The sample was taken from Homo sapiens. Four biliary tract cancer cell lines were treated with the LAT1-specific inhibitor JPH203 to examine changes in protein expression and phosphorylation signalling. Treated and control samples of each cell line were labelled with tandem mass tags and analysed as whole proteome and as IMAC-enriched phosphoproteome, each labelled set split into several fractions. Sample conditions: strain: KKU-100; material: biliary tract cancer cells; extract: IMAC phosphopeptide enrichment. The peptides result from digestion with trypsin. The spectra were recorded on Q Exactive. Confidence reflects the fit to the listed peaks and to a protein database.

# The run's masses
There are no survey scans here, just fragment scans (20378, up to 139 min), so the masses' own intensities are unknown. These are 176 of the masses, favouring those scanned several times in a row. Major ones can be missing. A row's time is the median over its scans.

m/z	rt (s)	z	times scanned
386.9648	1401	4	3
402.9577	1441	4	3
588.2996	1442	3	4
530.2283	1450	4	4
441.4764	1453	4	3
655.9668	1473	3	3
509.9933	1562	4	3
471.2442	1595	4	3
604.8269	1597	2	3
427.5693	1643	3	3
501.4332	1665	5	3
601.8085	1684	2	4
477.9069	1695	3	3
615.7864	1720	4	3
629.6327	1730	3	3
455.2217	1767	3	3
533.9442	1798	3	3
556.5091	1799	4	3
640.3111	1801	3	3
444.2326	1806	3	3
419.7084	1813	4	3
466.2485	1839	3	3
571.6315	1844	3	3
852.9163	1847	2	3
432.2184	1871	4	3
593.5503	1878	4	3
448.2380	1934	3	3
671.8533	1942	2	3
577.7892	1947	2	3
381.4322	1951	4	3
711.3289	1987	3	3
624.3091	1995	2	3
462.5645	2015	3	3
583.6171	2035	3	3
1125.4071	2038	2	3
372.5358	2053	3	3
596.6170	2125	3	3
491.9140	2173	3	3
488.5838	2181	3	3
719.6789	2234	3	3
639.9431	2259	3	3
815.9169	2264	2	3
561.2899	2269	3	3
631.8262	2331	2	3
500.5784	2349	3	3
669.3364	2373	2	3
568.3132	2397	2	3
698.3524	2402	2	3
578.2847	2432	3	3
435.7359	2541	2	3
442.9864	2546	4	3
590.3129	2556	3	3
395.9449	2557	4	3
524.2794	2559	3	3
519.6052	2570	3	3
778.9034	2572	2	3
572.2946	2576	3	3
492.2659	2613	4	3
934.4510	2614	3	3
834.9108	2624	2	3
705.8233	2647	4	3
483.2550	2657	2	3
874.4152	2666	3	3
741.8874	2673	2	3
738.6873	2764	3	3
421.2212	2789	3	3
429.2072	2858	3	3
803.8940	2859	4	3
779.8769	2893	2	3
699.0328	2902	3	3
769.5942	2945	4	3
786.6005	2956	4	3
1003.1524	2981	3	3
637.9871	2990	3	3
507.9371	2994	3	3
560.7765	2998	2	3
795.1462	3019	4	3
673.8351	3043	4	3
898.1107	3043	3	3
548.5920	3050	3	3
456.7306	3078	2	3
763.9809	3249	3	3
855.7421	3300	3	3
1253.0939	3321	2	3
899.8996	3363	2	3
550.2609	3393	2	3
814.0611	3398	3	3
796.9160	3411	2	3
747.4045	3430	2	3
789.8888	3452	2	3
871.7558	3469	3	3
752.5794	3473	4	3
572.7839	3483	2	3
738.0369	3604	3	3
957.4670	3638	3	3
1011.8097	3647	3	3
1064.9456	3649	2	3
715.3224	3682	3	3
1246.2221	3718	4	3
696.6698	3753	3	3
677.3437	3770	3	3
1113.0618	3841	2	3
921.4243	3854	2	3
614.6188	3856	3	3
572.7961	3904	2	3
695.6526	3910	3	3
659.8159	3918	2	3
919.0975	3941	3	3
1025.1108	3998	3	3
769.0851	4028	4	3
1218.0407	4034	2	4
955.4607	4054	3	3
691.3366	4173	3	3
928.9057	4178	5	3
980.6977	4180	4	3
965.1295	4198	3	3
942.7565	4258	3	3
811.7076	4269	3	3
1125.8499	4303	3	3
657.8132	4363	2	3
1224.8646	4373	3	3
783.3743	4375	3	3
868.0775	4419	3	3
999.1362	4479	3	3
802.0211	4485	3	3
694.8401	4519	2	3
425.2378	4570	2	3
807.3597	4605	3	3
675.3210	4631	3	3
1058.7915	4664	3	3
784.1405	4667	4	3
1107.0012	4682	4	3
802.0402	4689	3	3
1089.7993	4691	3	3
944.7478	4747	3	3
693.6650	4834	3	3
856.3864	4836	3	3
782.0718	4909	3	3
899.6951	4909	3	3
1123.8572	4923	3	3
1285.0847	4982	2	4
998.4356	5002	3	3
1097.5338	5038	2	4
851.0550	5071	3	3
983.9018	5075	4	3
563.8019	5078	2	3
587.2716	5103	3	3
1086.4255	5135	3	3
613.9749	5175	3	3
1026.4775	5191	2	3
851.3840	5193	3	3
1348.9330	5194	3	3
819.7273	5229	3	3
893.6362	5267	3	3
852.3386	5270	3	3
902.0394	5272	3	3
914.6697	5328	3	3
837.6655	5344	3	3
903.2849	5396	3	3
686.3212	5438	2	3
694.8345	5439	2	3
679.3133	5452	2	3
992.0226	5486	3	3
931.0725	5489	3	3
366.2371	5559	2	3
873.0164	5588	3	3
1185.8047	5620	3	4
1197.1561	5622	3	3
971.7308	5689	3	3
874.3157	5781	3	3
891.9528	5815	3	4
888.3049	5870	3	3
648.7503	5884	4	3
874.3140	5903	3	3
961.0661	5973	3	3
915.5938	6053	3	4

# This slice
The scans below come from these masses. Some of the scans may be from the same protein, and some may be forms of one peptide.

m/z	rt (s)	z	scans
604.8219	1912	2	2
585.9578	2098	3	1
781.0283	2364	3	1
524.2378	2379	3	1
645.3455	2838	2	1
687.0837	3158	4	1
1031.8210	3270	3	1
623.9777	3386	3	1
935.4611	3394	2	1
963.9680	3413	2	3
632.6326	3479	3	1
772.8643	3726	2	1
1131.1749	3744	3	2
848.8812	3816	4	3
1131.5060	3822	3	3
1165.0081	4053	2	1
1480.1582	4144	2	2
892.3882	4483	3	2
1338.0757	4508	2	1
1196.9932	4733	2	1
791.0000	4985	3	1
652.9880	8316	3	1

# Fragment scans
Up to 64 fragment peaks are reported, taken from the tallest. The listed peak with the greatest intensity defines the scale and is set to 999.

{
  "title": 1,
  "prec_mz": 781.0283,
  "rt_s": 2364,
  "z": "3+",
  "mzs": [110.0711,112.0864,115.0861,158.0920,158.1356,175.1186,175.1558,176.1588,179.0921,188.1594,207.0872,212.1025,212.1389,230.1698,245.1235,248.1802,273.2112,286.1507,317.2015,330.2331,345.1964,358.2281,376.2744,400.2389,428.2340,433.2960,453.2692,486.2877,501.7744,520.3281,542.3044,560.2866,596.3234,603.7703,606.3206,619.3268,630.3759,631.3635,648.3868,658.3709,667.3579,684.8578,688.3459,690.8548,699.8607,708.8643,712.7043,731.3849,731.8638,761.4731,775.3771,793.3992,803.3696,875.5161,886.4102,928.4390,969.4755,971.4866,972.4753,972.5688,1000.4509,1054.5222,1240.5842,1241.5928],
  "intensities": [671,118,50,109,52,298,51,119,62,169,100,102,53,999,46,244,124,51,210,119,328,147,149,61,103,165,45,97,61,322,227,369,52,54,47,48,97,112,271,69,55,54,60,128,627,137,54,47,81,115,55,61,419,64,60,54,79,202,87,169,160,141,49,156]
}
Peptide: (+229.16)-QSDQDM(+15.99)NHS(+79.97)PNIQSGK(+229.16) isolated at M+1
Probability correct: 0.90
Alternative assignments: (+229.16)-QSDQDM(+15.99)N(+0.98)HS(+79.97)PNIQSGK(+229.16), probability 0.10
The 1 Da shift has two readings: isotope or deamidation.
Source protein: Centrosome-associated protein 350 (CEP350, Q5VT06)
Annotated peaks, taking the likeliest candidate: 110.0711 = immonium H; 230.1698 = intact tag; 330.2331 = a1+; 358.2281 = b1+; 376.2744 = y1+; 428.2340 = b2-NH3+; 433.2960 = y2+; 520.3281 = y3+; 560.2866 = b3+; 630.3759 = y4-H2O+; 631.3635 = y4-NH3+; 648.3868 = y4+; 688.3459 = b4+; 761.4731 = y5+; 775.3771 = a5+; 803.3696 = b5+; 875.5161 = y6+; 886.4102 = b6-CH4SO+; 972.5688 = y7+; 1000.4509 = b7-CH4SO+

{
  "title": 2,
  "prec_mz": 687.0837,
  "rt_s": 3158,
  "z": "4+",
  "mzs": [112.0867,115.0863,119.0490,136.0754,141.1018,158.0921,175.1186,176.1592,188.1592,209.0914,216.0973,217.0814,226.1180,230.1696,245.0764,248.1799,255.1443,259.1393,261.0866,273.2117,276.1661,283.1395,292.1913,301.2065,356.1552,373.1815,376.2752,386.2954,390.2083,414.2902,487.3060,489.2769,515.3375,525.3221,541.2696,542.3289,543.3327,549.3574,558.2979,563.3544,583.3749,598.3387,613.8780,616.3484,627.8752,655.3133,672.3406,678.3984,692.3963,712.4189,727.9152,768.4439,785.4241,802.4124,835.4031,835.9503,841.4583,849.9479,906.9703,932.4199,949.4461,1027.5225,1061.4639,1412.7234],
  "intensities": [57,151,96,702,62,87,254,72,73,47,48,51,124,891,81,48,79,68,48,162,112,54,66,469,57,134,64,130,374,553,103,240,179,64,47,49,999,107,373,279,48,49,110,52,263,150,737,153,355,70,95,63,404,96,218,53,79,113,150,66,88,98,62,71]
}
Peptide: (+229.16)-AIEPQK(+229.16)EEADENYNS(+79.97)VNTR
Probability correct: 0.99
Alternative assignments: n/a
Source protein: Syntaxin-4 (STX4, Q12846)
Annotated peaks: 112.0867 = immonium R-NH3; 136.0754 = immonium Y; 158.0921 = y1-NH3+; 175.1186 = y1+; 216.0973 = int. NT; 217.0814 = int. DE-CO; 226.1180 = int. PQ; 230.1696 = intact tag; 245.0764 = int. DE; 259.1393 = y2-NH3+; 273.2117 = a1+; 276.1661 = y2+; 301.2065 = b1+; 373.1815 = y3-NH3+; 386.2954 = a2+; 390.2083 = y3+; 414.2902 = b2+; 487.3060 = int. K(+229.16)E; 489.2769 = y4+; 515.3375 = a3+; 525.3221 = b3-H2O+; 543.3327 = b3+; 558.2979 = y5-H3PO4+; 563.3544 = b6++; 583.3749 = int. PQK(+229.16); 598.3387 = int. K(+229.16)EE-H2O; 616.3484 = int. K(+229.16)EE; 627.8752 = b7++; 672.3406 = y6-H3PO4+; 692.3963 = b8++; 712.4189 = int. EPQK(+229.16); 727.9152 = b9++; 768.4439 = b5+; 785.4241 = b10++; 835.4031 = y7-H3PO4+; 841.4583 = int. PQK(+229.16)EE; 849.9479 = b11++; 906.9703 = b12++; 949.4461 = y8-H3PO4+

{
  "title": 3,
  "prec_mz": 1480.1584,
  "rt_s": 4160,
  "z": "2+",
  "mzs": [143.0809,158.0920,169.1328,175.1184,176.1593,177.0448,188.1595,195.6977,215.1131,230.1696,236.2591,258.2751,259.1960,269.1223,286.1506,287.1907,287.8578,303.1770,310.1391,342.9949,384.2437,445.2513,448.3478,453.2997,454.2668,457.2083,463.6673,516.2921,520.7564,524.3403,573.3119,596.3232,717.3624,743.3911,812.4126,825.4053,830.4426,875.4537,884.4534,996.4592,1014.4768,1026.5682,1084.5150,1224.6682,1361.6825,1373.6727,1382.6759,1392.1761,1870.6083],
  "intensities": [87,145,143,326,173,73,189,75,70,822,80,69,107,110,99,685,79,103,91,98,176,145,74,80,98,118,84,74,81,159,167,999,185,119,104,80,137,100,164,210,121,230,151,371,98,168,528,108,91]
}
Peptide: (+229.16)-GPPDFS(+79.97)S(+79.97)DEEREPTPVLGSGAAAAGR
Probability correct: 0.65
Alternative assignments: (+229.16)-GPPDFSS(+79.97)DEEREPT(+79.97)PVLGSGAAAAGR, probability 0.15; (+229.16)-GPPDFS(+79.97)SDEEREPT(+79.97)PVLGSGAAAAGR, probability 0.15
The peaks do not settle the modification site.
Source protein: Lamina-associated polypeptide 2, isoforms beta/gamma (TMPO, P42167)
Annotated peaks, taking the likeliest candidate: 143.0809 = int. AA; 158.0920 = y1-NH3+; 175.1184 = y1+; 215.1131 = y2-NH3+; 230.1696 = intact tag; 259.1960 = a1+; 286.1506 = y3-NH3+; 287.1907 = b1+; 303.1770 = y3+; 310.1391 = int. PPD; 384.2437 = b2+; 445.2513 = y5+; 453.2997 = a3+; 454.2668 = int. PVLGS; 457.2083 = int. PPDF; 516.2921 = y6+; 573.3119 = y7+; 596.3232 = b4+; 717.3624 = y9+; 743.3911 = b5+; 812.4126 = b6-H3PO4+; 830.4426 = y10+; 875.4537 = y18-H2O++; 884.4534 = y18++; 1026.5682 = y12+; 1224.6682 = y14+

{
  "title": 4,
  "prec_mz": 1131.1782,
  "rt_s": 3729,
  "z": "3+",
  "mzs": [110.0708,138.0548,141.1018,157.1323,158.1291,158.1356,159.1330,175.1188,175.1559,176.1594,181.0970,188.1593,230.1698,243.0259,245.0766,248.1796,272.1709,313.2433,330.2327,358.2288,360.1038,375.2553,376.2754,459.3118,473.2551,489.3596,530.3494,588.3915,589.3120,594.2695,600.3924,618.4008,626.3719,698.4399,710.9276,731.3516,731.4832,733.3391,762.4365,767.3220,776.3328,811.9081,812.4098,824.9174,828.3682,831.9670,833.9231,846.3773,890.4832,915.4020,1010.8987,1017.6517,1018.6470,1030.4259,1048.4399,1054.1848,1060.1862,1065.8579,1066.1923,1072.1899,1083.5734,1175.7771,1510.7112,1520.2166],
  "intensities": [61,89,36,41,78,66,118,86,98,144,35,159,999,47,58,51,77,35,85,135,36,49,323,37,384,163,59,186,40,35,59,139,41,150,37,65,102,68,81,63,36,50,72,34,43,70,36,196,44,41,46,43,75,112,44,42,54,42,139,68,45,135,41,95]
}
Peptide: (+229.16)-QN(+0.98)GSNDSDRY(+79.97)S(+79.97)DNEEDSK(+229.16)IELK(+229.16)
Probability correct: 0.90
Alternative assignments: n/a
Source protein: Lamina-associated polypeptide 2, isoforms beta/gamma (TMPO, P42167)
Annotated peaks: 230.1698 = intact tag; 330.2327 = a1+; 358.2288 = b1+; 376.2754 = y1+; 473.2551 = b2+; 489.3596 = y2+; 588.3915 = y6++; 600.3924 = y3-H2O+; 618.4008 = y3+; 731.3516 = b5+; 731.4832 = y4+; 828.3682 = b6-H2O+; 831.9670 = y10++; 846.3773 = b6+; 915.4020 = b7-H2O+; 1030.4259 = b8-H2O+; 1048.4399 = b8+; 1175.7771 = y6+

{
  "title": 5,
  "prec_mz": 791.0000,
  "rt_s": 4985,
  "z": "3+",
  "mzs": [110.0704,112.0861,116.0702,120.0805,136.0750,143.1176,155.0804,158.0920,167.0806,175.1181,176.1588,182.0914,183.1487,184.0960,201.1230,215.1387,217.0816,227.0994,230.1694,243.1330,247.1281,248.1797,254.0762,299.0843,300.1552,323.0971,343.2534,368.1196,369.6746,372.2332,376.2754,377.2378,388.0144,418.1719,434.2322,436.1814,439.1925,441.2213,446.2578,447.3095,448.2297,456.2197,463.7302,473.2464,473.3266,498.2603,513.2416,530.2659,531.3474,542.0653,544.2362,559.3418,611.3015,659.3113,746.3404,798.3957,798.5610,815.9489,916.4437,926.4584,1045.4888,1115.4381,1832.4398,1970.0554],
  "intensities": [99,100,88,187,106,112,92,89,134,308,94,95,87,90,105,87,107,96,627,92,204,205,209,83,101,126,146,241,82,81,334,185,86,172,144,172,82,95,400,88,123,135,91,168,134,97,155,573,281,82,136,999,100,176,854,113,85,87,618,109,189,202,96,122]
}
Peptide: (+229.16)-FS(+79.97)LC(+57.02)S(+79.97)DNLEGISEGPSNR
Probability correct: 0.99
Alternative assignments: n/a
Source protein: GTPase-activating protein and VPS9 domain-containing protein 1 (GAPVD1, Q14C86)
Annotated peaks: 112.0861 = immonium R-NH3; 120.0805 = immonium F; 155.0804 = int. GP; 158.0920 = y1-NH3+; 175.1181 = y1+; 201.1230 = int. IS; 215.1387 = int. LE-CO; 217.0816 = int. SE; 230.1694 = intact tag; 243.1330 = int. LE; 300.1552 = int. LEG; 377.2378 = b1+; 446.2578 = b2-H3PO4+; 456.2197 = y4-NH3+; 473.2464 = y4+; 513.2416 = y5-NH3+; 530.2659 = y5+; 544.2362 = b2+; 559.3418 = b3-H3PO4+; 659.3113 = y6+; 746.3404 = y7+; 916.4437 = y9+; 1045.4888 = y10+; 1115.4381 = b7-H3PO4+

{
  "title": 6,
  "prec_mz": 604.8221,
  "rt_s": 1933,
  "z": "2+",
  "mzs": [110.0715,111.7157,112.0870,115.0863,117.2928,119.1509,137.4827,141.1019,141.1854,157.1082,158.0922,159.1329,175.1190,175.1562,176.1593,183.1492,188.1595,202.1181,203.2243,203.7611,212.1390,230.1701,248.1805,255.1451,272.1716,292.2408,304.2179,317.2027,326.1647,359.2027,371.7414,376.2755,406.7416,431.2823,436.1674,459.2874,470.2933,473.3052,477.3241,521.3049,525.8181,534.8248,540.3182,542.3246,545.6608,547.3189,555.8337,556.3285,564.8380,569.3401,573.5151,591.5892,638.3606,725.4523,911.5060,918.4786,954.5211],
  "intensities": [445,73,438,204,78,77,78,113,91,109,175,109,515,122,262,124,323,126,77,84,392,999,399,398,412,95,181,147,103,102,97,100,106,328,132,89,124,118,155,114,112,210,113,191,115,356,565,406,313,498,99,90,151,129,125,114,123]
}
Peptide: (+229.16)-SRS(+79.97)PLSPR
Probability correct: 0.99
Alternative assignments: n/a
Source protein: Non-structural maintenance of chromosomes element 4 homolog A (NSMCE4A, Q9NXX6)
Annotated peaks: 112.0870 = immonium R-NH3; 157.1082 = y1-H2O+; 158.0922 = y1-NH3+; 175.1190 = y1+; 230.1701 = intact tag; 255.1451 = y2-NH3+; 272.1716 = y2+; 317.2027 = b1+; 359.2027 = y3+; 473.3052 = b2+; 542.3246 = b3-H3PO4+; 555.8337 = precursor-H3PO4++; 569.3401 = y5+; 638.3606 = y6-H3PO4+

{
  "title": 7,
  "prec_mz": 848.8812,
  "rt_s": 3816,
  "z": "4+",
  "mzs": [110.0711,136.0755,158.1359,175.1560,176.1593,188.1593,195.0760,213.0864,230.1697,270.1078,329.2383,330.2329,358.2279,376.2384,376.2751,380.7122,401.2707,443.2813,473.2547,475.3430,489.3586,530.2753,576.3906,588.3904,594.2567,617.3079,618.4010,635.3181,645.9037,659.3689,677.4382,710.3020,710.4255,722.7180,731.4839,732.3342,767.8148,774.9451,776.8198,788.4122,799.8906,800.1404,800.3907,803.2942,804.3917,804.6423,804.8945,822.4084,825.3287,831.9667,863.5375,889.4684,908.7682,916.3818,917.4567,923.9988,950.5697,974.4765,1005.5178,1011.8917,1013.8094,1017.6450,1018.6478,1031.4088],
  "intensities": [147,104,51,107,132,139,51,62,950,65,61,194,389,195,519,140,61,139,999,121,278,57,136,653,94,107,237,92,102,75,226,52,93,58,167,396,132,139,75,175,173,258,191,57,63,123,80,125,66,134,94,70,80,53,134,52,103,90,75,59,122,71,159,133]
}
Peptide: (+229.16)-QN(+0.98)GS(+79.97)NDS(+79.97)DRYSDNEEDSK(+229.16)IELK(+229.16) isolated at M+1
Probability correct: 0.90
Alternative assignments: n/a
Source protein: Lamina-associated polypeptide 2, isoforms beta/gamma (TMPO, P42167)
Annotated peaks: 136.0755 = immonium Y; 230.1697 = intact tag; 330.2329 = a1+; 358.2279 = b1+; 376.2751 = y1+; 473.2547 = b2+; 489.3586 = y2+; 530.2753 = b3+; 588.3904 = y6++; 618.4010 = y3+; 645.9037 = y7++; 710.4255 = y8++; 731.4839 = y4+; 774.9451 = y9++; 831.9667 = y10++; 923.9988 = y12-H2O++; 1005.5178 = y13-H2O++

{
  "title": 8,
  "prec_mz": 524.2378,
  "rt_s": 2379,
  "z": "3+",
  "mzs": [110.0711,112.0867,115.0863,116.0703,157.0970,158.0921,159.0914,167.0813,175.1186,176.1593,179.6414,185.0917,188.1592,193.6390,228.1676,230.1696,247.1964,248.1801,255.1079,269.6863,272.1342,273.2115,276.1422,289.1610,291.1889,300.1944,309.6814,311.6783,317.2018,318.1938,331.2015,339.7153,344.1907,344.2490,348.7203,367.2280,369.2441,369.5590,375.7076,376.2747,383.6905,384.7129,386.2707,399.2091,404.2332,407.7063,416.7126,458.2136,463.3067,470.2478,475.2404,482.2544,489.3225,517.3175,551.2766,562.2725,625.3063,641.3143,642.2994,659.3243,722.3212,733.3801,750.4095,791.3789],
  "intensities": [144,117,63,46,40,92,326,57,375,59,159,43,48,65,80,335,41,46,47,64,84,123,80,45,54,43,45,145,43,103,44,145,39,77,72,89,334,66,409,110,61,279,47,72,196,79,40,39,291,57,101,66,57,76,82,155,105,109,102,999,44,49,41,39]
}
Peptide: (+229.16)-RPM(+15.99)S(+79.97)DPSWNR
Probability correct: 0.99
Alternative assignments: n/a
Source protein: GTPase-activating protein and VPS9 domain-containing protein 1 (GAPVD1, Q14C86)
Annotated peaks: 112.0867 = immonium R-NH3; 158.0921 = y1-NH3+; 159.0914 = immonium W; 175.1186 = y1+; 193.6390 = b1++; 230.1696 = intact tag; 272.1342 = y2-NH3+; 289.1610 = y2+; 386.2707 = b1+; 407.7063 = b5-H3PO4++; 458.2136 = y3-NH3+; 475.2404 = y3+; 562.2725 = y4+; 641.3143 = y5-H2O+; 642.2994 = y5-NH3+; 659.3243 = y5+

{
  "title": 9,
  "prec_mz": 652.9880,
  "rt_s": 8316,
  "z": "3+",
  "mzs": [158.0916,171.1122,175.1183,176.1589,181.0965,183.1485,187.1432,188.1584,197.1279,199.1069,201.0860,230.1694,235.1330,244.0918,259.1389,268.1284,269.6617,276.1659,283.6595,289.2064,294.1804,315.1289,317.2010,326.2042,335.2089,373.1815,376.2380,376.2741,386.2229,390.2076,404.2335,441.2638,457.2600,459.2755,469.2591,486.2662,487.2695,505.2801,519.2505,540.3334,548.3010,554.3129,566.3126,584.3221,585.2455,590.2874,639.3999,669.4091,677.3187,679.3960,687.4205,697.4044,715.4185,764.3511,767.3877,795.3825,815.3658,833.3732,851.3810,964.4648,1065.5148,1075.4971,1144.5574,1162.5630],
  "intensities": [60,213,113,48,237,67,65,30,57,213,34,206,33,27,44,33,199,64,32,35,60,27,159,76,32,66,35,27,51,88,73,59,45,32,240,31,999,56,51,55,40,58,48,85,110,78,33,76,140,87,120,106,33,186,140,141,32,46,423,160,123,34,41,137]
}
Peptide: (+229.16)-SST(+79.97)PLPTISSSAENTR
Probability correct: 0.95
Alternative assignments: n/a
Source protein: Lamina-associated polypeptide 2, isoforms beta/gamma (TMPO, P42167)
Annotated peaks: 158.0916 = y1-NH3+; 171.1122 = int. PT-CO; 175.1183 = y1+; 181.0965 = int. PT-H2O; 199.1069 = int. PT; 201.0860 = int. AE; 230.1694 = intact tag; 244.0918 = int. EN; 259.1389 = y2-NH3+; 276.1659 = y2+; 289.2064 = a1+; 315.1289 = int. AEN; 317.2010 = b1+; 373.1815 = y3-NH3+; 376.2380 = a2+; 386.2229 = b2-H2O+; 390.2076 = y3+; 404.2335 = b2+; 487.2695 = b3-H3PO4+; 519.2505 = y4+; 584.3221 = b4-H3PO4+; 585.2455 = b3+; 590.2874 = y5+; 677.3187 = y6+; 697.4044 = b5-H3PO4+; 764.3511 = y7+; 767.3877 = a5+; 795.3825 = b5+; 833.3732 = y8-H2O+; 851.3810 = y8+; 964.4648 = y9+; 1065.5148 = y10+; 1144.5574 = y11-H2O+; 1162.5630 = y11+

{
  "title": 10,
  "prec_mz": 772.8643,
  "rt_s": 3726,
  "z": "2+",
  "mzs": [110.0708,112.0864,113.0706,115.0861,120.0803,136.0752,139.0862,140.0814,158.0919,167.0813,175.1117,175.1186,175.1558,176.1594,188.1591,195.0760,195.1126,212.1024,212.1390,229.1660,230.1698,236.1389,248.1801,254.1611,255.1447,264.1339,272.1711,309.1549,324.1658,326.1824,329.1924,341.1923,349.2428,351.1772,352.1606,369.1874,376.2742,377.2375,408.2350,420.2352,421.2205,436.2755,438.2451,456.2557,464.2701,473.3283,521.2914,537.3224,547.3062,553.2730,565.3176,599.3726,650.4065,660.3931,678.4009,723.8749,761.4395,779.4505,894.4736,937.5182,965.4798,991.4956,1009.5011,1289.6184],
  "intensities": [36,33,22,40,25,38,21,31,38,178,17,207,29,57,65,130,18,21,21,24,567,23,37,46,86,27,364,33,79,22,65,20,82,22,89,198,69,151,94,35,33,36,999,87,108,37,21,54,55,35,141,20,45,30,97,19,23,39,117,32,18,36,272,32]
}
Peptide: (+229.16)-FSTLTDDPS(+79.97)PR
Probability correct: 0.99
Alternative assignments: n/a
Source protein: GTPase-activating protein and VPS9 domain-containing protein 1 (GAPVD1, Q14C86)
Annotated peaks: 112.0864 = immonium R-NH3; 120.0803 = immonium F; 158.0919 = y1-NH3+; 175.1186 = y1+; 230.1698 = intact tag; 254.1611 = y2-H2O+; 255.1447 = y2-NH3+; 272.1711 = y2+; 341.1923 = y3-H3PO4+; 349.2428 = a1+; 377.2375 = b1+; 436.2755 = a2+; 438.2451 = y4-H3PO4+; 464.2701 = b2+; 537.3224 = a3+; 547.3062 = b3-H2O+; 553.2730 = y5-H3PO4+; 565.3176 = b3+; 650.4065 = a4+; 660.3931 = b4-H2O+; 678.4009 = b4+; 723.8749 = precursor-H3PO4++; 761.4395 = b5-H2O+; 779.4505 = b5+; 894.4736 = b6+; 991.4956 = b7-H2O+; 1009.5011 = b7+

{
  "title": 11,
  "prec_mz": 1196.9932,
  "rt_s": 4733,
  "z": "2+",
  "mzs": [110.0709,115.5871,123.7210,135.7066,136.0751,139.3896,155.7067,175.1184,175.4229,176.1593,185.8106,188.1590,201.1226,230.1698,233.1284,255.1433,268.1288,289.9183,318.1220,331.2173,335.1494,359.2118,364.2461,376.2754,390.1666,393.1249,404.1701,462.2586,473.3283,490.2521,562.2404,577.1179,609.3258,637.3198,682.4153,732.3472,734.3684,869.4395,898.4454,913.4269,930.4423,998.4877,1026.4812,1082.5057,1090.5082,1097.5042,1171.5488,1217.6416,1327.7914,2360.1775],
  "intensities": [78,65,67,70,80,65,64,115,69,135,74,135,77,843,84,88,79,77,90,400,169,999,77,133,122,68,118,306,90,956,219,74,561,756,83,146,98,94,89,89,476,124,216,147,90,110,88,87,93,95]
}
Peptide: (+229.16)-EMFPYEAST(+79.97)PTGISAS(+79.97)C(+57.02)R
Probability correct: 0.70
Alternative assignments: (+229.16)-EMFPYEAS(+79.97)TPTGISAS(+79.97)C(+57.02)R, probability 0.25
The peaks do not settle the modification site.
Source protein: Lamina-associated polypeptide 2, isoforms beta/gamma (TMPO, P42167)
Annotated peaks, taking the likeliest candidate: 136.0751 = immonium Y; 175.1184 = y1+; 201.1226 = int. IS; 230.1698 = intact tag; 318.1220 = y2-NH3+; 331.2173 = a1+; 335.1494 = y2+; 359.2118 = b1+; 390.1666 = int. PYE; 404.1701 = y3-H3PO4+; 462.2586 = a2+; 490.2521 = b2+; 562.2404 = y5-H3PO4+; 609.3258 = a3+; 637.3198 = b3+; 732.3472 = y7-H3PO4+; 734.3684 = b4+; 930.4423 = y9-H3PO4+; 998.4877 = a6+; 1026.4812 = b6+; 1097.5042 = b7+

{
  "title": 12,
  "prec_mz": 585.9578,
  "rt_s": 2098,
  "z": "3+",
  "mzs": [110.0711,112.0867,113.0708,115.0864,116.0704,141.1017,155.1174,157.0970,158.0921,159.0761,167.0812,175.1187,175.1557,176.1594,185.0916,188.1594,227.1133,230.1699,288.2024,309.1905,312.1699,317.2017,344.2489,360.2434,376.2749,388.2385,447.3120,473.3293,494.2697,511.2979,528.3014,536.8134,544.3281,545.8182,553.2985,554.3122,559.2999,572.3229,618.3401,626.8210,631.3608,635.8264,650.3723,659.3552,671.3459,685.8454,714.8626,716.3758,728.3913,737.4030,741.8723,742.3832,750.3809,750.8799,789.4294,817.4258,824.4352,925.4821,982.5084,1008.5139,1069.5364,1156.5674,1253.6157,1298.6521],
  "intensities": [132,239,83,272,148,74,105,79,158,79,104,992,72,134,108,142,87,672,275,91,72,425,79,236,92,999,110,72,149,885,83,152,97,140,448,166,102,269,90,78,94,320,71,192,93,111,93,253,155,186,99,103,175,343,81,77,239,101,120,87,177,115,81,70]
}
Peptide: (+229.16)-SAPSSGTSSRPGS(+79.97)IR
Probability correct: 0.98
Alternative assignments: n/a
Source protein: Kinesin-like protein KIFC3 (KIFC3, Q9BVG8)
Annotated peaks: 112.0867 = immonium R-NH3; 157.0970 = int. PS-CO; 158.0921 = y1-NH3+; 159.0761 = int. GT; 167.0812 = int. PS-H2O; 175.1187 = y1+; 185.0916 = int. PS; 230.1699 = intact tag; 288.2024 = y2+; 317.2017 = b1+; 360.2434 = a2+; 388.2385 = b2+; 511.2979 = y5-H3PO4+; 544.3281 = a4+; 553.2985 = precursor-H3PO4+++; 554.3122 = b4-H2O+; 572.3229 = b4+; 631.3608 = a5+; 635.8264 = y13-H3PO4++; 659.3552 = b5+; 671.3459 = y14-H3PO4++; 685.8454 = b13-H3PO4++; 716.3758 = b6+; 742.3832 = b14-H3PO4++; 789.4294 = a7+; 817.4258 = b7+

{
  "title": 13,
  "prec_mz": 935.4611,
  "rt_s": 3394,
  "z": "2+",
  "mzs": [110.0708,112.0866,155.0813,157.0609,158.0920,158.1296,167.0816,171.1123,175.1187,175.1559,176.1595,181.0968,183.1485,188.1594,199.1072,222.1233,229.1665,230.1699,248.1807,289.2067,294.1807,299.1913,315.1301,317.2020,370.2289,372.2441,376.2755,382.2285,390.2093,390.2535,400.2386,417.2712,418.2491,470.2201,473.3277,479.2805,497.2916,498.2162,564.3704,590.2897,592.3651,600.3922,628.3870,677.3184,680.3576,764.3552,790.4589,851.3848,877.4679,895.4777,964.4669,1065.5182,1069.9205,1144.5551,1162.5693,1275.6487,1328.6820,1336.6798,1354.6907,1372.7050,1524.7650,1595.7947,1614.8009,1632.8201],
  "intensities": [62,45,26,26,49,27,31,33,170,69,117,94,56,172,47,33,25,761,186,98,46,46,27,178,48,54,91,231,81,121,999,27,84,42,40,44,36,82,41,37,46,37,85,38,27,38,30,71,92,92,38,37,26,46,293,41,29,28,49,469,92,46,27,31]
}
Against scan 9, the neutral mass is about 87.03 Da lighter. Recurring here: scan 9's y3+, y5+, y6+, y7+, y8+, y9+, y10+ and y11+. Shifted by that mass: that scan's b3+ to 498.2162 (b2+ here).
Peptide: (+229.16)-ST(+79.97)PLPTISSSAENTR
Probability correct: 0.98
Alternative assignments: n/a
Source protein: Lamina-associated polypeptide 2, isoforms beta/gamma (TMPO, P42167)
Annotated peaks: 112.0866 = immonium R-NH3; 158.0920 = y1-NH3+; 171.1123 = int. PT-CO; 175.1187 = y1+; 181.0968 = int. PT-H2O; 199.1072 = int. PT; 230.1699 = intact tag; 289.2067 = a1+; 315.1301 = int. AEN; 317.2020 = b1+; 390.2093 = y3+; 400.2386 = b2-H3PO4+; 470.2201 = a2+; 497.2916 = b3-H3PO4+; 498.2162 = b2+; 590.2897 = y5+; 677.3184 = y6+; 764.3552 = y7+; 851.3848 = y8+; 964.4669 = y9+; 1065.5182 = y10+; 1144.5551 = y11-H2O+; 1162.5693 = y11+; 1275.6487 = y12+; 1354.6907 = y13-H2O+; 1372.7050 = y13+

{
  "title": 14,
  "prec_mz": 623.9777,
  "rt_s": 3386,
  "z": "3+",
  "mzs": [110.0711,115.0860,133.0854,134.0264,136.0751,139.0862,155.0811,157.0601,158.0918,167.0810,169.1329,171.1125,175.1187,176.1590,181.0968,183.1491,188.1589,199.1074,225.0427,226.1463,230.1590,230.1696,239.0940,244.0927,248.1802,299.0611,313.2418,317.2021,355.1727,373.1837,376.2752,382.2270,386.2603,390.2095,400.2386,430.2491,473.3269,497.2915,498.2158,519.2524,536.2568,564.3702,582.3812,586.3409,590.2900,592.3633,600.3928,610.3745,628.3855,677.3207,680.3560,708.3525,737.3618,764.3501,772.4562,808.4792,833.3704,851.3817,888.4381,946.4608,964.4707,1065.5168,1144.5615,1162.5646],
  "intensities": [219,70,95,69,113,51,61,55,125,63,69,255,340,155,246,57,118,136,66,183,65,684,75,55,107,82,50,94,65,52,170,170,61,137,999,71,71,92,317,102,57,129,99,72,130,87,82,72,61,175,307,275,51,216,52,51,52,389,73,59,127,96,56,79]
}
Same neutral mass as scan 13, at another charge and at about the same time. The peaks in common include scan 13's y3+, y5+, y6+, y7+, y8+, y9+, y10+ and y11+.
Peptide: (+229.16)-ST(+79.97)PLPTISSSAENTR
Probability correct: 0.98
Alternative assignments: n/a
Source protein: Lamina-associated polypeptide 2, isoforms beta/gamma (TMPO, P42167)
Annotated peaks: 158.0918 = y1-NH3+; 171.1125 = int. PT-CO; 175.1187 = y1+; 181.0968 = int. PT-H2O; 199.1074 = int. PT; 230.1696 = intact tag; 244.0927 = int. EN; 317.2021 = b1+; 373.1837 = y3-NH3+; 390.2095 = y3+; 400.2386 = b2-H3PO4+; 497.2915 = b3-H3PO4+; 498.2158 = b2+; 519.2524 = y4+; 590.2900 = y5+; 610.3745 = b4-H3PO4+; 677.3207 = y6+; 680.3560 = a4+; 708.3525 = b4+; 764.3501 = y7+; 808.4792 = b6-H3PO4+; 833.3704 = y8-H2O+; 851.3817 = y8+; 888.4381 = b6-H2O+; 946.4608 = y9-H2O+; 964.4707 = y9+; 1065.5168 = y10+; 1144.5615 = y11-H2O+; 1162.5646 = y11+

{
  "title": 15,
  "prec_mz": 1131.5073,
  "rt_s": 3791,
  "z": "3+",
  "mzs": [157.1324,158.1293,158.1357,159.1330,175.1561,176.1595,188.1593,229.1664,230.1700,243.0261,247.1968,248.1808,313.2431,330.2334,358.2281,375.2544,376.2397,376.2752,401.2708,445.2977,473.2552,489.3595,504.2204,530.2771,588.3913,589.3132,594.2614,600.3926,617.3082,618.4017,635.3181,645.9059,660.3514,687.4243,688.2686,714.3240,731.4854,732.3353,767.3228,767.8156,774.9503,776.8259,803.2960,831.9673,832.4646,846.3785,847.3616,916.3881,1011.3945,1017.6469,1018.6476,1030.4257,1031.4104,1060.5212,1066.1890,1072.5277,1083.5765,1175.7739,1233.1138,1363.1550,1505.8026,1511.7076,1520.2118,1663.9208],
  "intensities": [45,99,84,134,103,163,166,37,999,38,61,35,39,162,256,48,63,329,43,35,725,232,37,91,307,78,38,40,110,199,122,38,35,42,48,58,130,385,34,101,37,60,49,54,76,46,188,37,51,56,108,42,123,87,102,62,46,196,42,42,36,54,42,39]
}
Peptide: (+229.16)-QN(+0.98)GS(+79.97)NDS(+79.97)DRYSDNEEDSK(+229.16)IELK(+229.16) isolated at M+1
Probability correct: 0.90
Alternative assignments: n/a
Source protein: Lamina-associated polypeptide 2, isoforms beta/gamma (TMPO, P42167)
Annotated peaks: 230.1700 = intact tag; 330.2334 = a1+; 358.2281 = b1+; 376.2752 = y1+; 473.2552 = b2+; 489.3595 = y2+; 530.2771 = b3+; 588.3913 = y6++; 600.3926 = y3-H2O+; 618.4017 = y3+; 645.9059 = y7++; 687.4243 = int. SK(+229.16)IE; 731.4854 = y4+; 774.9503 = y9++; 831.9673 = y10++; 832.4646 = y10++ isotope; 1083.5765 = y14-H2O++; 1175.7739 = y6+

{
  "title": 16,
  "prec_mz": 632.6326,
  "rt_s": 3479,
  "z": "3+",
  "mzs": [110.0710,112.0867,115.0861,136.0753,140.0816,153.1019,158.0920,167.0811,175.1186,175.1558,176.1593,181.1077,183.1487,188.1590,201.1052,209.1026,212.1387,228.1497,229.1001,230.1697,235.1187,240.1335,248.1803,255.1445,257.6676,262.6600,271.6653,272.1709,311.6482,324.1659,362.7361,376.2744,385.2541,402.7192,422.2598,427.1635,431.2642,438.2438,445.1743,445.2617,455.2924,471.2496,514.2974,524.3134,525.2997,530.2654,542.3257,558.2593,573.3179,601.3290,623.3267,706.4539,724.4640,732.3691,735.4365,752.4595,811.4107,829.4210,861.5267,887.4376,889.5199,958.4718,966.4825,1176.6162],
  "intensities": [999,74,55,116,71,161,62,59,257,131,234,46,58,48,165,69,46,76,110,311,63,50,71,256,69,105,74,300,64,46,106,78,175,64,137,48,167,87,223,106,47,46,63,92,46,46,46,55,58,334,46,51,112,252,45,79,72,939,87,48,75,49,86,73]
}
Peptide: (+229.16)-S(+79.97)RS(+79.97)PLHPMSEIPR
Probability correct: 0.99
Alternative assignments: n/a
Source protein: E3 ubiquitin-protein ligase RLIM (RLIM, Q9NVW2)
Annotated peaks: 110.0710 = immonium H; 112.0867 = immonium R-NH3; 158.0920 = y1-NH3+; 175.1186 = y1+; 201.1052 = int. PM-CO; 228.1497 = b2-H3PO4++; 229.1001 = int. PM; 230.1697 = intact tag; 235.1187 = int. HP; 255.1445 = y2-NH3+; 272.1709 = y2+; 311.6482 = b3-H3PO4++; 385.2541 = y3+; 445.1743 = int. PMSE; 455.2924 = b2-H3PO4+; 514.2974 = y4+; 558.2593 = int. PMSEI; 601.3290 = y5+; 623.3267 = y11-H3PO4++; 732.3691 = y6+; 811.4107 = y7-H2O+; 829.4210 = y7+; 966.4825 = y8+; 1176.6162 = y10+

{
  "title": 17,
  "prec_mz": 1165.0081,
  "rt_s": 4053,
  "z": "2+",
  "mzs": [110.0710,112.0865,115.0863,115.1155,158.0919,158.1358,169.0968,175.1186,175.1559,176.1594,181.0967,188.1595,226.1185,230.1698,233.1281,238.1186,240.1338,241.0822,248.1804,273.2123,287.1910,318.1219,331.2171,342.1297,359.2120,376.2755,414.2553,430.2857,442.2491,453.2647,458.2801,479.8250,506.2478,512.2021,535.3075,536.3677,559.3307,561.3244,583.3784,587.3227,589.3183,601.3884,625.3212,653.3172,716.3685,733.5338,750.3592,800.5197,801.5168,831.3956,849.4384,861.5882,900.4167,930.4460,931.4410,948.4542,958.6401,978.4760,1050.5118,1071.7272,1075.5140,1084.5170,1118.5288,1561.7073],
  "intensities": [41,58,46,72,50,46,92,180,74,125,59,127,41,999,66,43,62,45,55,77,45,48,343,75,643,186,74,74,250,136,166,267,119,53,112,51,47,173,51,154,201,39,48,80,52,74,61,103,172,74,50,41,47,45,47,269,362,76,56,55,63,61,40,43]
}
Peptide: (+229.16)-EM(+15.99)FPYEAST(+79.97)PTGISASC(+57.02)R
Probability correct: 0.55
Alternative assignments: (+229.16)-EM(+15.99)FPYEAS(+79.97)TPTGISASC(+57.02)R, probability 0.25; (+229.16)-EM(+15.99)FPY(+79.97)EASTPTGISASC(+57.02)R, probability 0.10
The peaks do not settle the modification site.
Source protein: Lamina-associated polypeptide 2, isoforms beta/gamma (TMPO, P42167)
Annotated peaks, taking the likeliest candidate: 112.0865 = immonium R-NH3; 158.0919 = y1-NH3+; 175.1186 = y1+; 230.1698 = intact tag; 318.1219 = y2-NH3+; 331.2171 = a1+; 359.2120 = b1+; 442.2491 = b2-CH4SO+; 506.2478 = b2+; 589.3183 = b3-CH4SO+; 625.3212 = a3+; 653.3172 = b3+; 849.4384 = b5-CH4SO+; 930.4460 = y9-H2O+; 931.4410 = y9-H2O+ isotope; 948.4542 = y9+; 978.4760 = b6-CH4SO+; 1118.5288 = y11-H3PO4+

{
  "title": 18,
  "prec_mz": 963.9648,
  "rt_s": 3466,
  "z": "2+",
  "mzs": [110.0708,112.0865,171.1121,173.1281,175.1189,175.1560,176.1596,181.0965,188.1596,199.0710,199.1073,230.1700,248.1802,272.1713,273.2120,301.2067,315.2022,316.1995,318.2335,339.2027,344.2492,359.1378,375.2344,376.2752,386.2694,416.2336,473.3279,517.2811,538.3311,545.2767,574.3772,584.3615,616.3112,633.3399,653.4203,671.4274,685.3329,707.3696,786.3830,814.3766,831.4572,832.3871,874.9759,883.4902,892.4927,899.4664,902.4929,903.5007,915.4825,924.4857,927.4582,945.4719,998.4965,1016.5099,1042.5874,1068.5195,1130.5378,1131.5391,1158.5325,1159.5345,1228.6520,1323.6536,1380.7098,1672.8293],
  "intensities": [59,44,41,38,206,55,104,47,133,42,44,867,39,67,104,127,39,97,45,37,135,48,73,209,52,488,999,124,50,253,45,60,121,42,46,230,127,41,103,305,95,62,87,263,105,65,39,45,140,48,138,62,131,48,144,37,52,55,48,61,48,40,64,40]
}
Peptide: (+229.16)-ADEAS(+79.97)ELAC(+57.02)PTPK(+229.16)
Probability correct: 0.99
Alternative assignments: n/a
Source protein: Fatty acid synthase (FASN, P49327)
Annotated peaks: 171.1121 = int. PT-CO; 181.0965 = int. PT-H2O; 199.1073 = int. PT; 230.1700 = intact tag; 273.2120 = a1+; 301.2067 = b1+; 359.1378 = int. C(+57.02)PT; 376.2752 = y1+; 416.2336 = b2+; 473.3279 = y2+; 517.2811 = a3+; 545.2767 = b3+; 574.3772 = y3+; 616.3112 = b4+; 653.4203 = y4-H2O+; 671.4274 = y4+; 685.3329 = b5-H3PO4+; 707.3696 = y11-H3PO4++; 814.3766 = b6-H3PO4+; 831.4572 = y5+; 902.4929 = y6+; 903.5007 = y6+ isotope; 927.4582 = b7-H3PO4+; 998.4965 = b8-H3PO4+; 1158.5325 = b9-H3PO4+; 1159.5345 = b9-H3PO4+ isotope

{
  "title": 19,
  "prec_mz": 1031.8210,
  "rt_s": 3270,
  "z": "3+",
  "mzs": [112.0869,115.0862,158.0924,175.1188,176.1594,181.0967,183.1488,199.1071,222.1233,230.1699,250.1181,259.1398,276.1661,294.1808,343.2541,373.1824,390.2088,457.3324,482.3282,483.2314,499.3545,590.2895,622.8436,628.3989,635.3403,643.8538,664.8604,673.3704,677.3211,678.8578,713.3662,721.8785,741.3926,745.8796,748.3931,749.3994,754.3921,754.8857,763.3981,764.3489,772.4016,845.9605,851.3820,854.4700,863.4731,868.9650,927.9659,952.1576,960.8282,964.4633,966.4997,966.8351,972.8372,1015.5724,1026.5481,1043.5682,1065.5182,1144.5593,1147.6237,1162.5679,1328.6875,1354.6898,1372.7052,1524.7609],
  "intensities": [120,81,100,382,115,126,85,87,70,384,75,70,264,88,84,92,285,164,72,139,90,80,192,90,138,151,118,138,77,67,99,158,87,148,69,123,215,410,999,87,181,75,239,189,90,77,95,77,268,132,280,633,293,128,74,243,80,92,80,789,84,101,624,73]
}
Relative to scan 9, this peptide measures about 1136.50 Da heavier. The peaks in common include that scan's y3+, y5+, y6+, y7+, y8+, y9+, y10+ and y11+.
Peptide: (+229.16)-LREQGTESRSS(+79.97)T(+79.97)PLPTISSSAENTR
Probability correct: 0.75
Alternative assignments: (+229.16)-LREQGTESRS(+79.97)ST(+79.97)PLPTISSSAENTR, probability 0.20
The peaks do not settle the modification site.
Source protein: Lamina-associated polypeptide 2, isoforms beta/gamma (TMPO, P42167)
Annotated peaks, taking the likeliest candidate: 112.0869 = immonium R-NH3; 158.0924 = y1-NH3+; 175.1188 = y1+; 181.0967 = int. PT-H2O; 199.1071 = int. PT; 230.1699 = intact tag; 259.1398 = y2-NH3+; 276.1661 = y2+; 343.2541 = b1+; 373.1824 = y3-NH3+; 390.2088 = y3+; 482.3282 = b2-NH3+; 499.3545 = b2+; 590.2895 = y5+; 628.3989 = b3+; 635.3403 = b9-NH3++; 643.8538 = b9++; 677.3211 = y6+; 678.8578 = b10-NH3++; 721.8785 = b11-H3PO4++; 764.3489 = y7+; 851.3820 = y8+; 964.4633 = y9+; 1015.5724 = a7+; 1026.5481 = b7-NH3+; 1043.5682 = b7+; 1065.5182 = y10+; 1144.5593 = y11-H2O+; 1162.5679 = y11+; 1354.6898 = y13-H2O+; 1372.7052 = y13+

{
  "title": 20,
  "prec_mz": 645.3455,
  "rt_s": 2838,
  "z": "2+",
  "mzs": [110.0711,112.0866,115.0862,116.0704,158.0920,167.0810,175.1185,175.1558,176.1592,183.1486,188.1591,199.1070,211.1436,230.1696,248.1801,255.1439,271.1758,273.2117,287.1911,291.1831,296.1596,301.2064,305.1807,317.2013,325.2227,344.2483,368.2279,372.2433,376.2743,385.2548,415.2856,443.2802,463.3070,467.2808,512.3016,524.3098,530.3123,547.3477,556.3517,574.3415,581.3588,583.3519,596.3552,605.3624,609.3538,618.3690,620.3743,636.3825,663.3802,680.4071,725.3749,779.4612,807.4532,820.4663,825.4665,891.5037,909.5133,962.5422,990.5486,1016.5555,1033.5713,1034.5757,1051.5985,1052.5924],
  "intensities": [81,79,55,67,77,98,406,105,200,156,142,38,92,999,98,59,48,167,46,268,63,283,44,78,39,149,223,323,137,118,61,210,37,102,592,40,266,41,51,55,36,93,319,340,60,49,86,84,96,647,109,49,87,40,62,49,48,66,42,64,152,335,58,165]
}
Peptide: (+229.16)-AAAS(+79.97)PPTPIR
Probability correct: 0.99
Alternative assignments: n/a
Source protein: Isoform A of Proline/serine-rich coiled-coil protein 1 (PSRC1, Q6PGN9-2)
Annotated peaks: 112.0866 = immonium R-NH3; 158.0920 = y1-NH3+; 175.1185 = y1+; 183.1486 = int. PI-CO; 199.1070 = int. PT; 211.1436 = int. PI; 230.1696 = intact tag; 271.1758 = y2-NH3+; 273.2117 = a1+; 296.1596 = int. PPT; 301.2064 = b1+; 344.2483 = a2+; 368.2279 = y3-NH3+; 372.2433 = b2+; 385.2548 = y3+; 415.2856 = a3+; 443.2802 = b3+; 512.3016 = b4-H3PO4+; 583.3519 = y5+; 596.3552 = precursor-H3PO4++; 609.3538 = b5-H3PO4+; 663.3802 = y6-NH3+; 680.4071 = y6+; 807.4532 = b7-H3PO4+; 820.4663 = y8-H3PO4+; 891.5037 = y9-H3PO4+

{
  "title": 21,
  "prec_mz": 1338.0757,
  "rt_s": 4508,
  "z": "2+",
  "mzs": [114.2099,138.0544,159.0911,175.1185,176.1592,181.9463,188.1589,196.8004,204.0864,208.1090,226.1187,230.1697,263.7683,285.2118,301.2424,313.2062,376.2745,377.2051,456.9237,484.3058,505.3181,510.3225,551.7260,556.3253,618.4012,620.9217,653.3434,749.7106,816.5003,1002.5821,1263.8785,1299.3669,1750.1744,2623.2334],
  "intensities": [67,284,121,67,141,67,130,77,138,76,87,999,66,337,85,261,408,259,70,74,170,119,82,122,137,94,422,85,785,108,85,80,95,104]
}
Peptide: (+229.16)-M(+15.99)PQDGS(+79.97)DDEDEEWPTLEK(+229.16)
Probability correct: 0.90
Alternative assignments: n/a
Source protein: Bystin (BYSL, Q13895)
Annotated peaks: 159.0911 = immonium W; 230.1697 = intact tag; 376.2745 = y1+; 377.2051 = b1+; 505.3181 = y2+; 618.4012 = y3+; 653.3434 = b4-CH4SO+; 816.5003 = y5+; 1002.5821 = y6+

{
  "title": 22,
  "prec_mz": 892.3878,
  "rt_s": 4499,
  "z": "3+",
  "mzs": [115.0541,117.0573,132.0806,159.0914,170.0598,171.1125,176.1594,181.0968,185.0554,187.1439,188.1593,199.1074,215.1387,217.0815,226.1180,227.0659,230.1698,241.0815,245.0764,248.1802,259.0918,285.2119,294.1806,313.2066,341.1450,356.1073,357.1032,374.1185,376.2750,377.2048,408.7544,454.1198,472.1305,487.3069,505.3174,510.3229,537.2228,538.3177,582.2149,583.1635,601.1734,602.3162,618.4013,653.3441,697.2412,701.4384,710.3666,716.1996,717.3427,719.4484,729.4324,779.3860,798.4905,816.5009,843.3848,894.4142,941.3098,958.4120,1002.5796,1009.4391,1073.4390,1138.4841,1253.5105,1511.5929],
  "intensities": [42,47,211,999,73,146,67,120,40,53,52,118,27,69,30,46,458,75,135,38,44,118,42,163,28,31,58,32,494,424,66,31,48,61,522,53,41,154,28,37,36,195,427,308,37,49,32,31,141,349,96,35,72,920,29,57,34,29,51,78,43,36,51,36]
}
Same neutral mass as scan 21, at another charge and at about the same time. Shared peaks include that scan's b1+, y1+, y2+, y3+, y5+ and y6+.
Peptide: (+229.16)-M(+15.99)PQDGS(+79.97)DDEDEEWPTLEK(+229.16)
Probability correct: 0.99
Alternative assignments: n/a
Source protein: Bystin (BYSL, Q13895)
Annotated peaks: 159.0914 = immonium W; 171.1125 = int. PT-CO; 181.0968 = int. PT-H2O; 187.1439 = int. TL-CO; 199.1074 = int. PT; 215.1387 = int. TL; 217.0815 = int. DE-CO; 226.1180 = int. PQ; 227.0659 = int. DE-H2O; 230.1698 = intact tag; 241.0815 = int. EE-H2O; 245.0764 = int. DE; 259.0918 = int. EE; 341.1450 = int. PQD; 356.1073 = int. EDE-H2O; 374.1185 = int. EDE; 376.2750 = y1+; 377.2048 = b1+; 408.7544 = y5++; 487.3069 = y2-H2O+; 505.3174 = y2+; 538.3177 = b3-CH4SO+; 602.3162 = b3+; 618.4013 = y3+; 653.3441 = b4-CH4SO+; 701.4384 = y4-H2O+; 710.3666 = b5-CH4SO+; 717.3427 = b4+; 719.4484 = y4+; 798.4905 = y5-H2O+; 816.5009 = y5+; 843.3848 = b6-H3PO4+; 958.4120 = b7-H3PO4+; 1002.5796 = y6+; 1073.4390 = b8-H3PO4+

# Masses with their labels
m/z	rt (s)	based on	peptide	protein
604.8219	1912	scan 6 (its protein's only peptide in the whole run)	(+229.16)-SRS(+79.97)PLSPR	NSMCE4A (rests on one peptide)
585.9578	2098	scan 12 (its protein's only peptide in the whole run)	(+229.16)-SAPSSGTSSRPGS(+79.97)IR	KIFC3 (rests on one peptide)
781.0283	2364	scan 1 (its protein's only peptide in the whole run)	(+229.16)-QSDQDM(+15.99)NHS(+79.97)PNIQSGK(+229.16) isolated at M+1	CEP350 (rests on one peptide)
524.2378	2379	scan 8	(+229.16)-RPM(+15.99)S(+79.97)DPSWNR	GAPVD1
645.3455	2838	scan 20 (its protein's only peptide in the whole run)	(+229.16)-AAAS(+79.97)PPTPIR	PSRC1 (rests on one peptide)
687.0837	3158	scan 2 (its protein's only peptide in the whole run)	(+229.16)-AIEPQK(+229.16)EEADENYNS(+79.97)VNTR	STX4 (rests on one peptide)
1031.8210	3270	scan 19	(+229.16)-LREQGTESRSS(+79.97)T(+79.97)PLPTISSSAENTR (site uncertain)	TMPO
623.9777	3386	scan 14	(+229.16)-ST(+79.97)PLPTISSSAENTR	TMPO
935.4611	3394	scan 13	(+229.16)-ST(+79.97)PLPTISSSAENTR	TMPO
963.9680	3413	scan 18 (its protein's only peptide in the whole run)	(+229.16)-ADEAS(+79.97)ELAC(+57.02)PTPK(+229.16)	FASN (rests on one peptide)
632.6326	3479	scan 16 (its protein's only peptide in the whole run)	(+229.16)-S(+79.97)RS(+79.97)PLHPMSEIPR	RLIM (rests on one peptide)
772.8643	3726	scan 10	(+229.16)-FSTLTDDPS(+79.97)PR	GAPVD1
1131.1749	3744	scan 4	(+229.16)-QN(+0.98)GSNDSDRY(+79.97)S(+79.97)DNEEDSK(+229.16)IELK(+229.16)	TMPO
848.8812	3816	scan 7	(+229.16)-QN(+0.98)GS(+79.97)NDS(+79.97)DRYSDNEEDSK(+229.16)IELK(+229.16) isolated at M+1	TMPO
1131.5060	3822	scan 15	(+229.16)-QN(+0.98)GS(+79.97)NDS(+79.97)DRYSDNEEDSK(+229.16)IELK(+229.16) isolated at M+1	TMPO
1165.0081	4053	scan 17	(+229.16)-EM(+15.99)FPYEAST(+79.97)PTGISASC(+57.02)R (site uncertain)	TMPO
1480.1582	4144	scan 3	(+229.16)-GPPDFS(+79.97)S(+79.97)DEEREPTPVLGSGAAAAGR (site uncertain)	TMPO
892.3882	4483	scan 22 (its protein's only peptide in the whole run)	(+229.16)-M(+15.99)PQDGS(+79.97)DDEDEEWPTLEK(+229.16)	BYSL (rests on one peptide)
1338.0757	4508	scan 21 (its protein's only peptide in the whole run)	(+229.16)-M(+15.99)PQDGS(+79.97)DDEDEEWPTLEK(+229.16)	BYSL (rests on one peptide)
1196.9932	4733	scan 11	(+229.16)-EMFPYEAST(+79.97)PTGISAS(+79.97)C(+57.02)R (site uncertain)	TMPO
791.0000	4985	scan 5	(+229.16)-FS(+79.97)LC(+57.02)S(+79.97)DNLEGISEGPSNR	GAPVD1
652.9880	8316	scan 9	(+229.16)-SST(+79.97)PLPTISSSAENTR	TMPO

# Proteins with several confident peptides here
- Scans 3, 4, 7, 9, 11, 13, 14, 15, 17 and 19: 6 peptides of Lamina-associated polypeptide 2, isoforms beta/gamma (TMPO, P42167). These scans cover residues 61-86, 149-195 and 347-364 of its 454 residues.
- Scans 5, 8 and 10: 3 peptides of GTPase-activating protein and VPS9 domain-containing protein 1 (GAPVD1, Q14C86). These scans cover residues 565-582, 911-920 and 1011-1021 of its 1478 residues.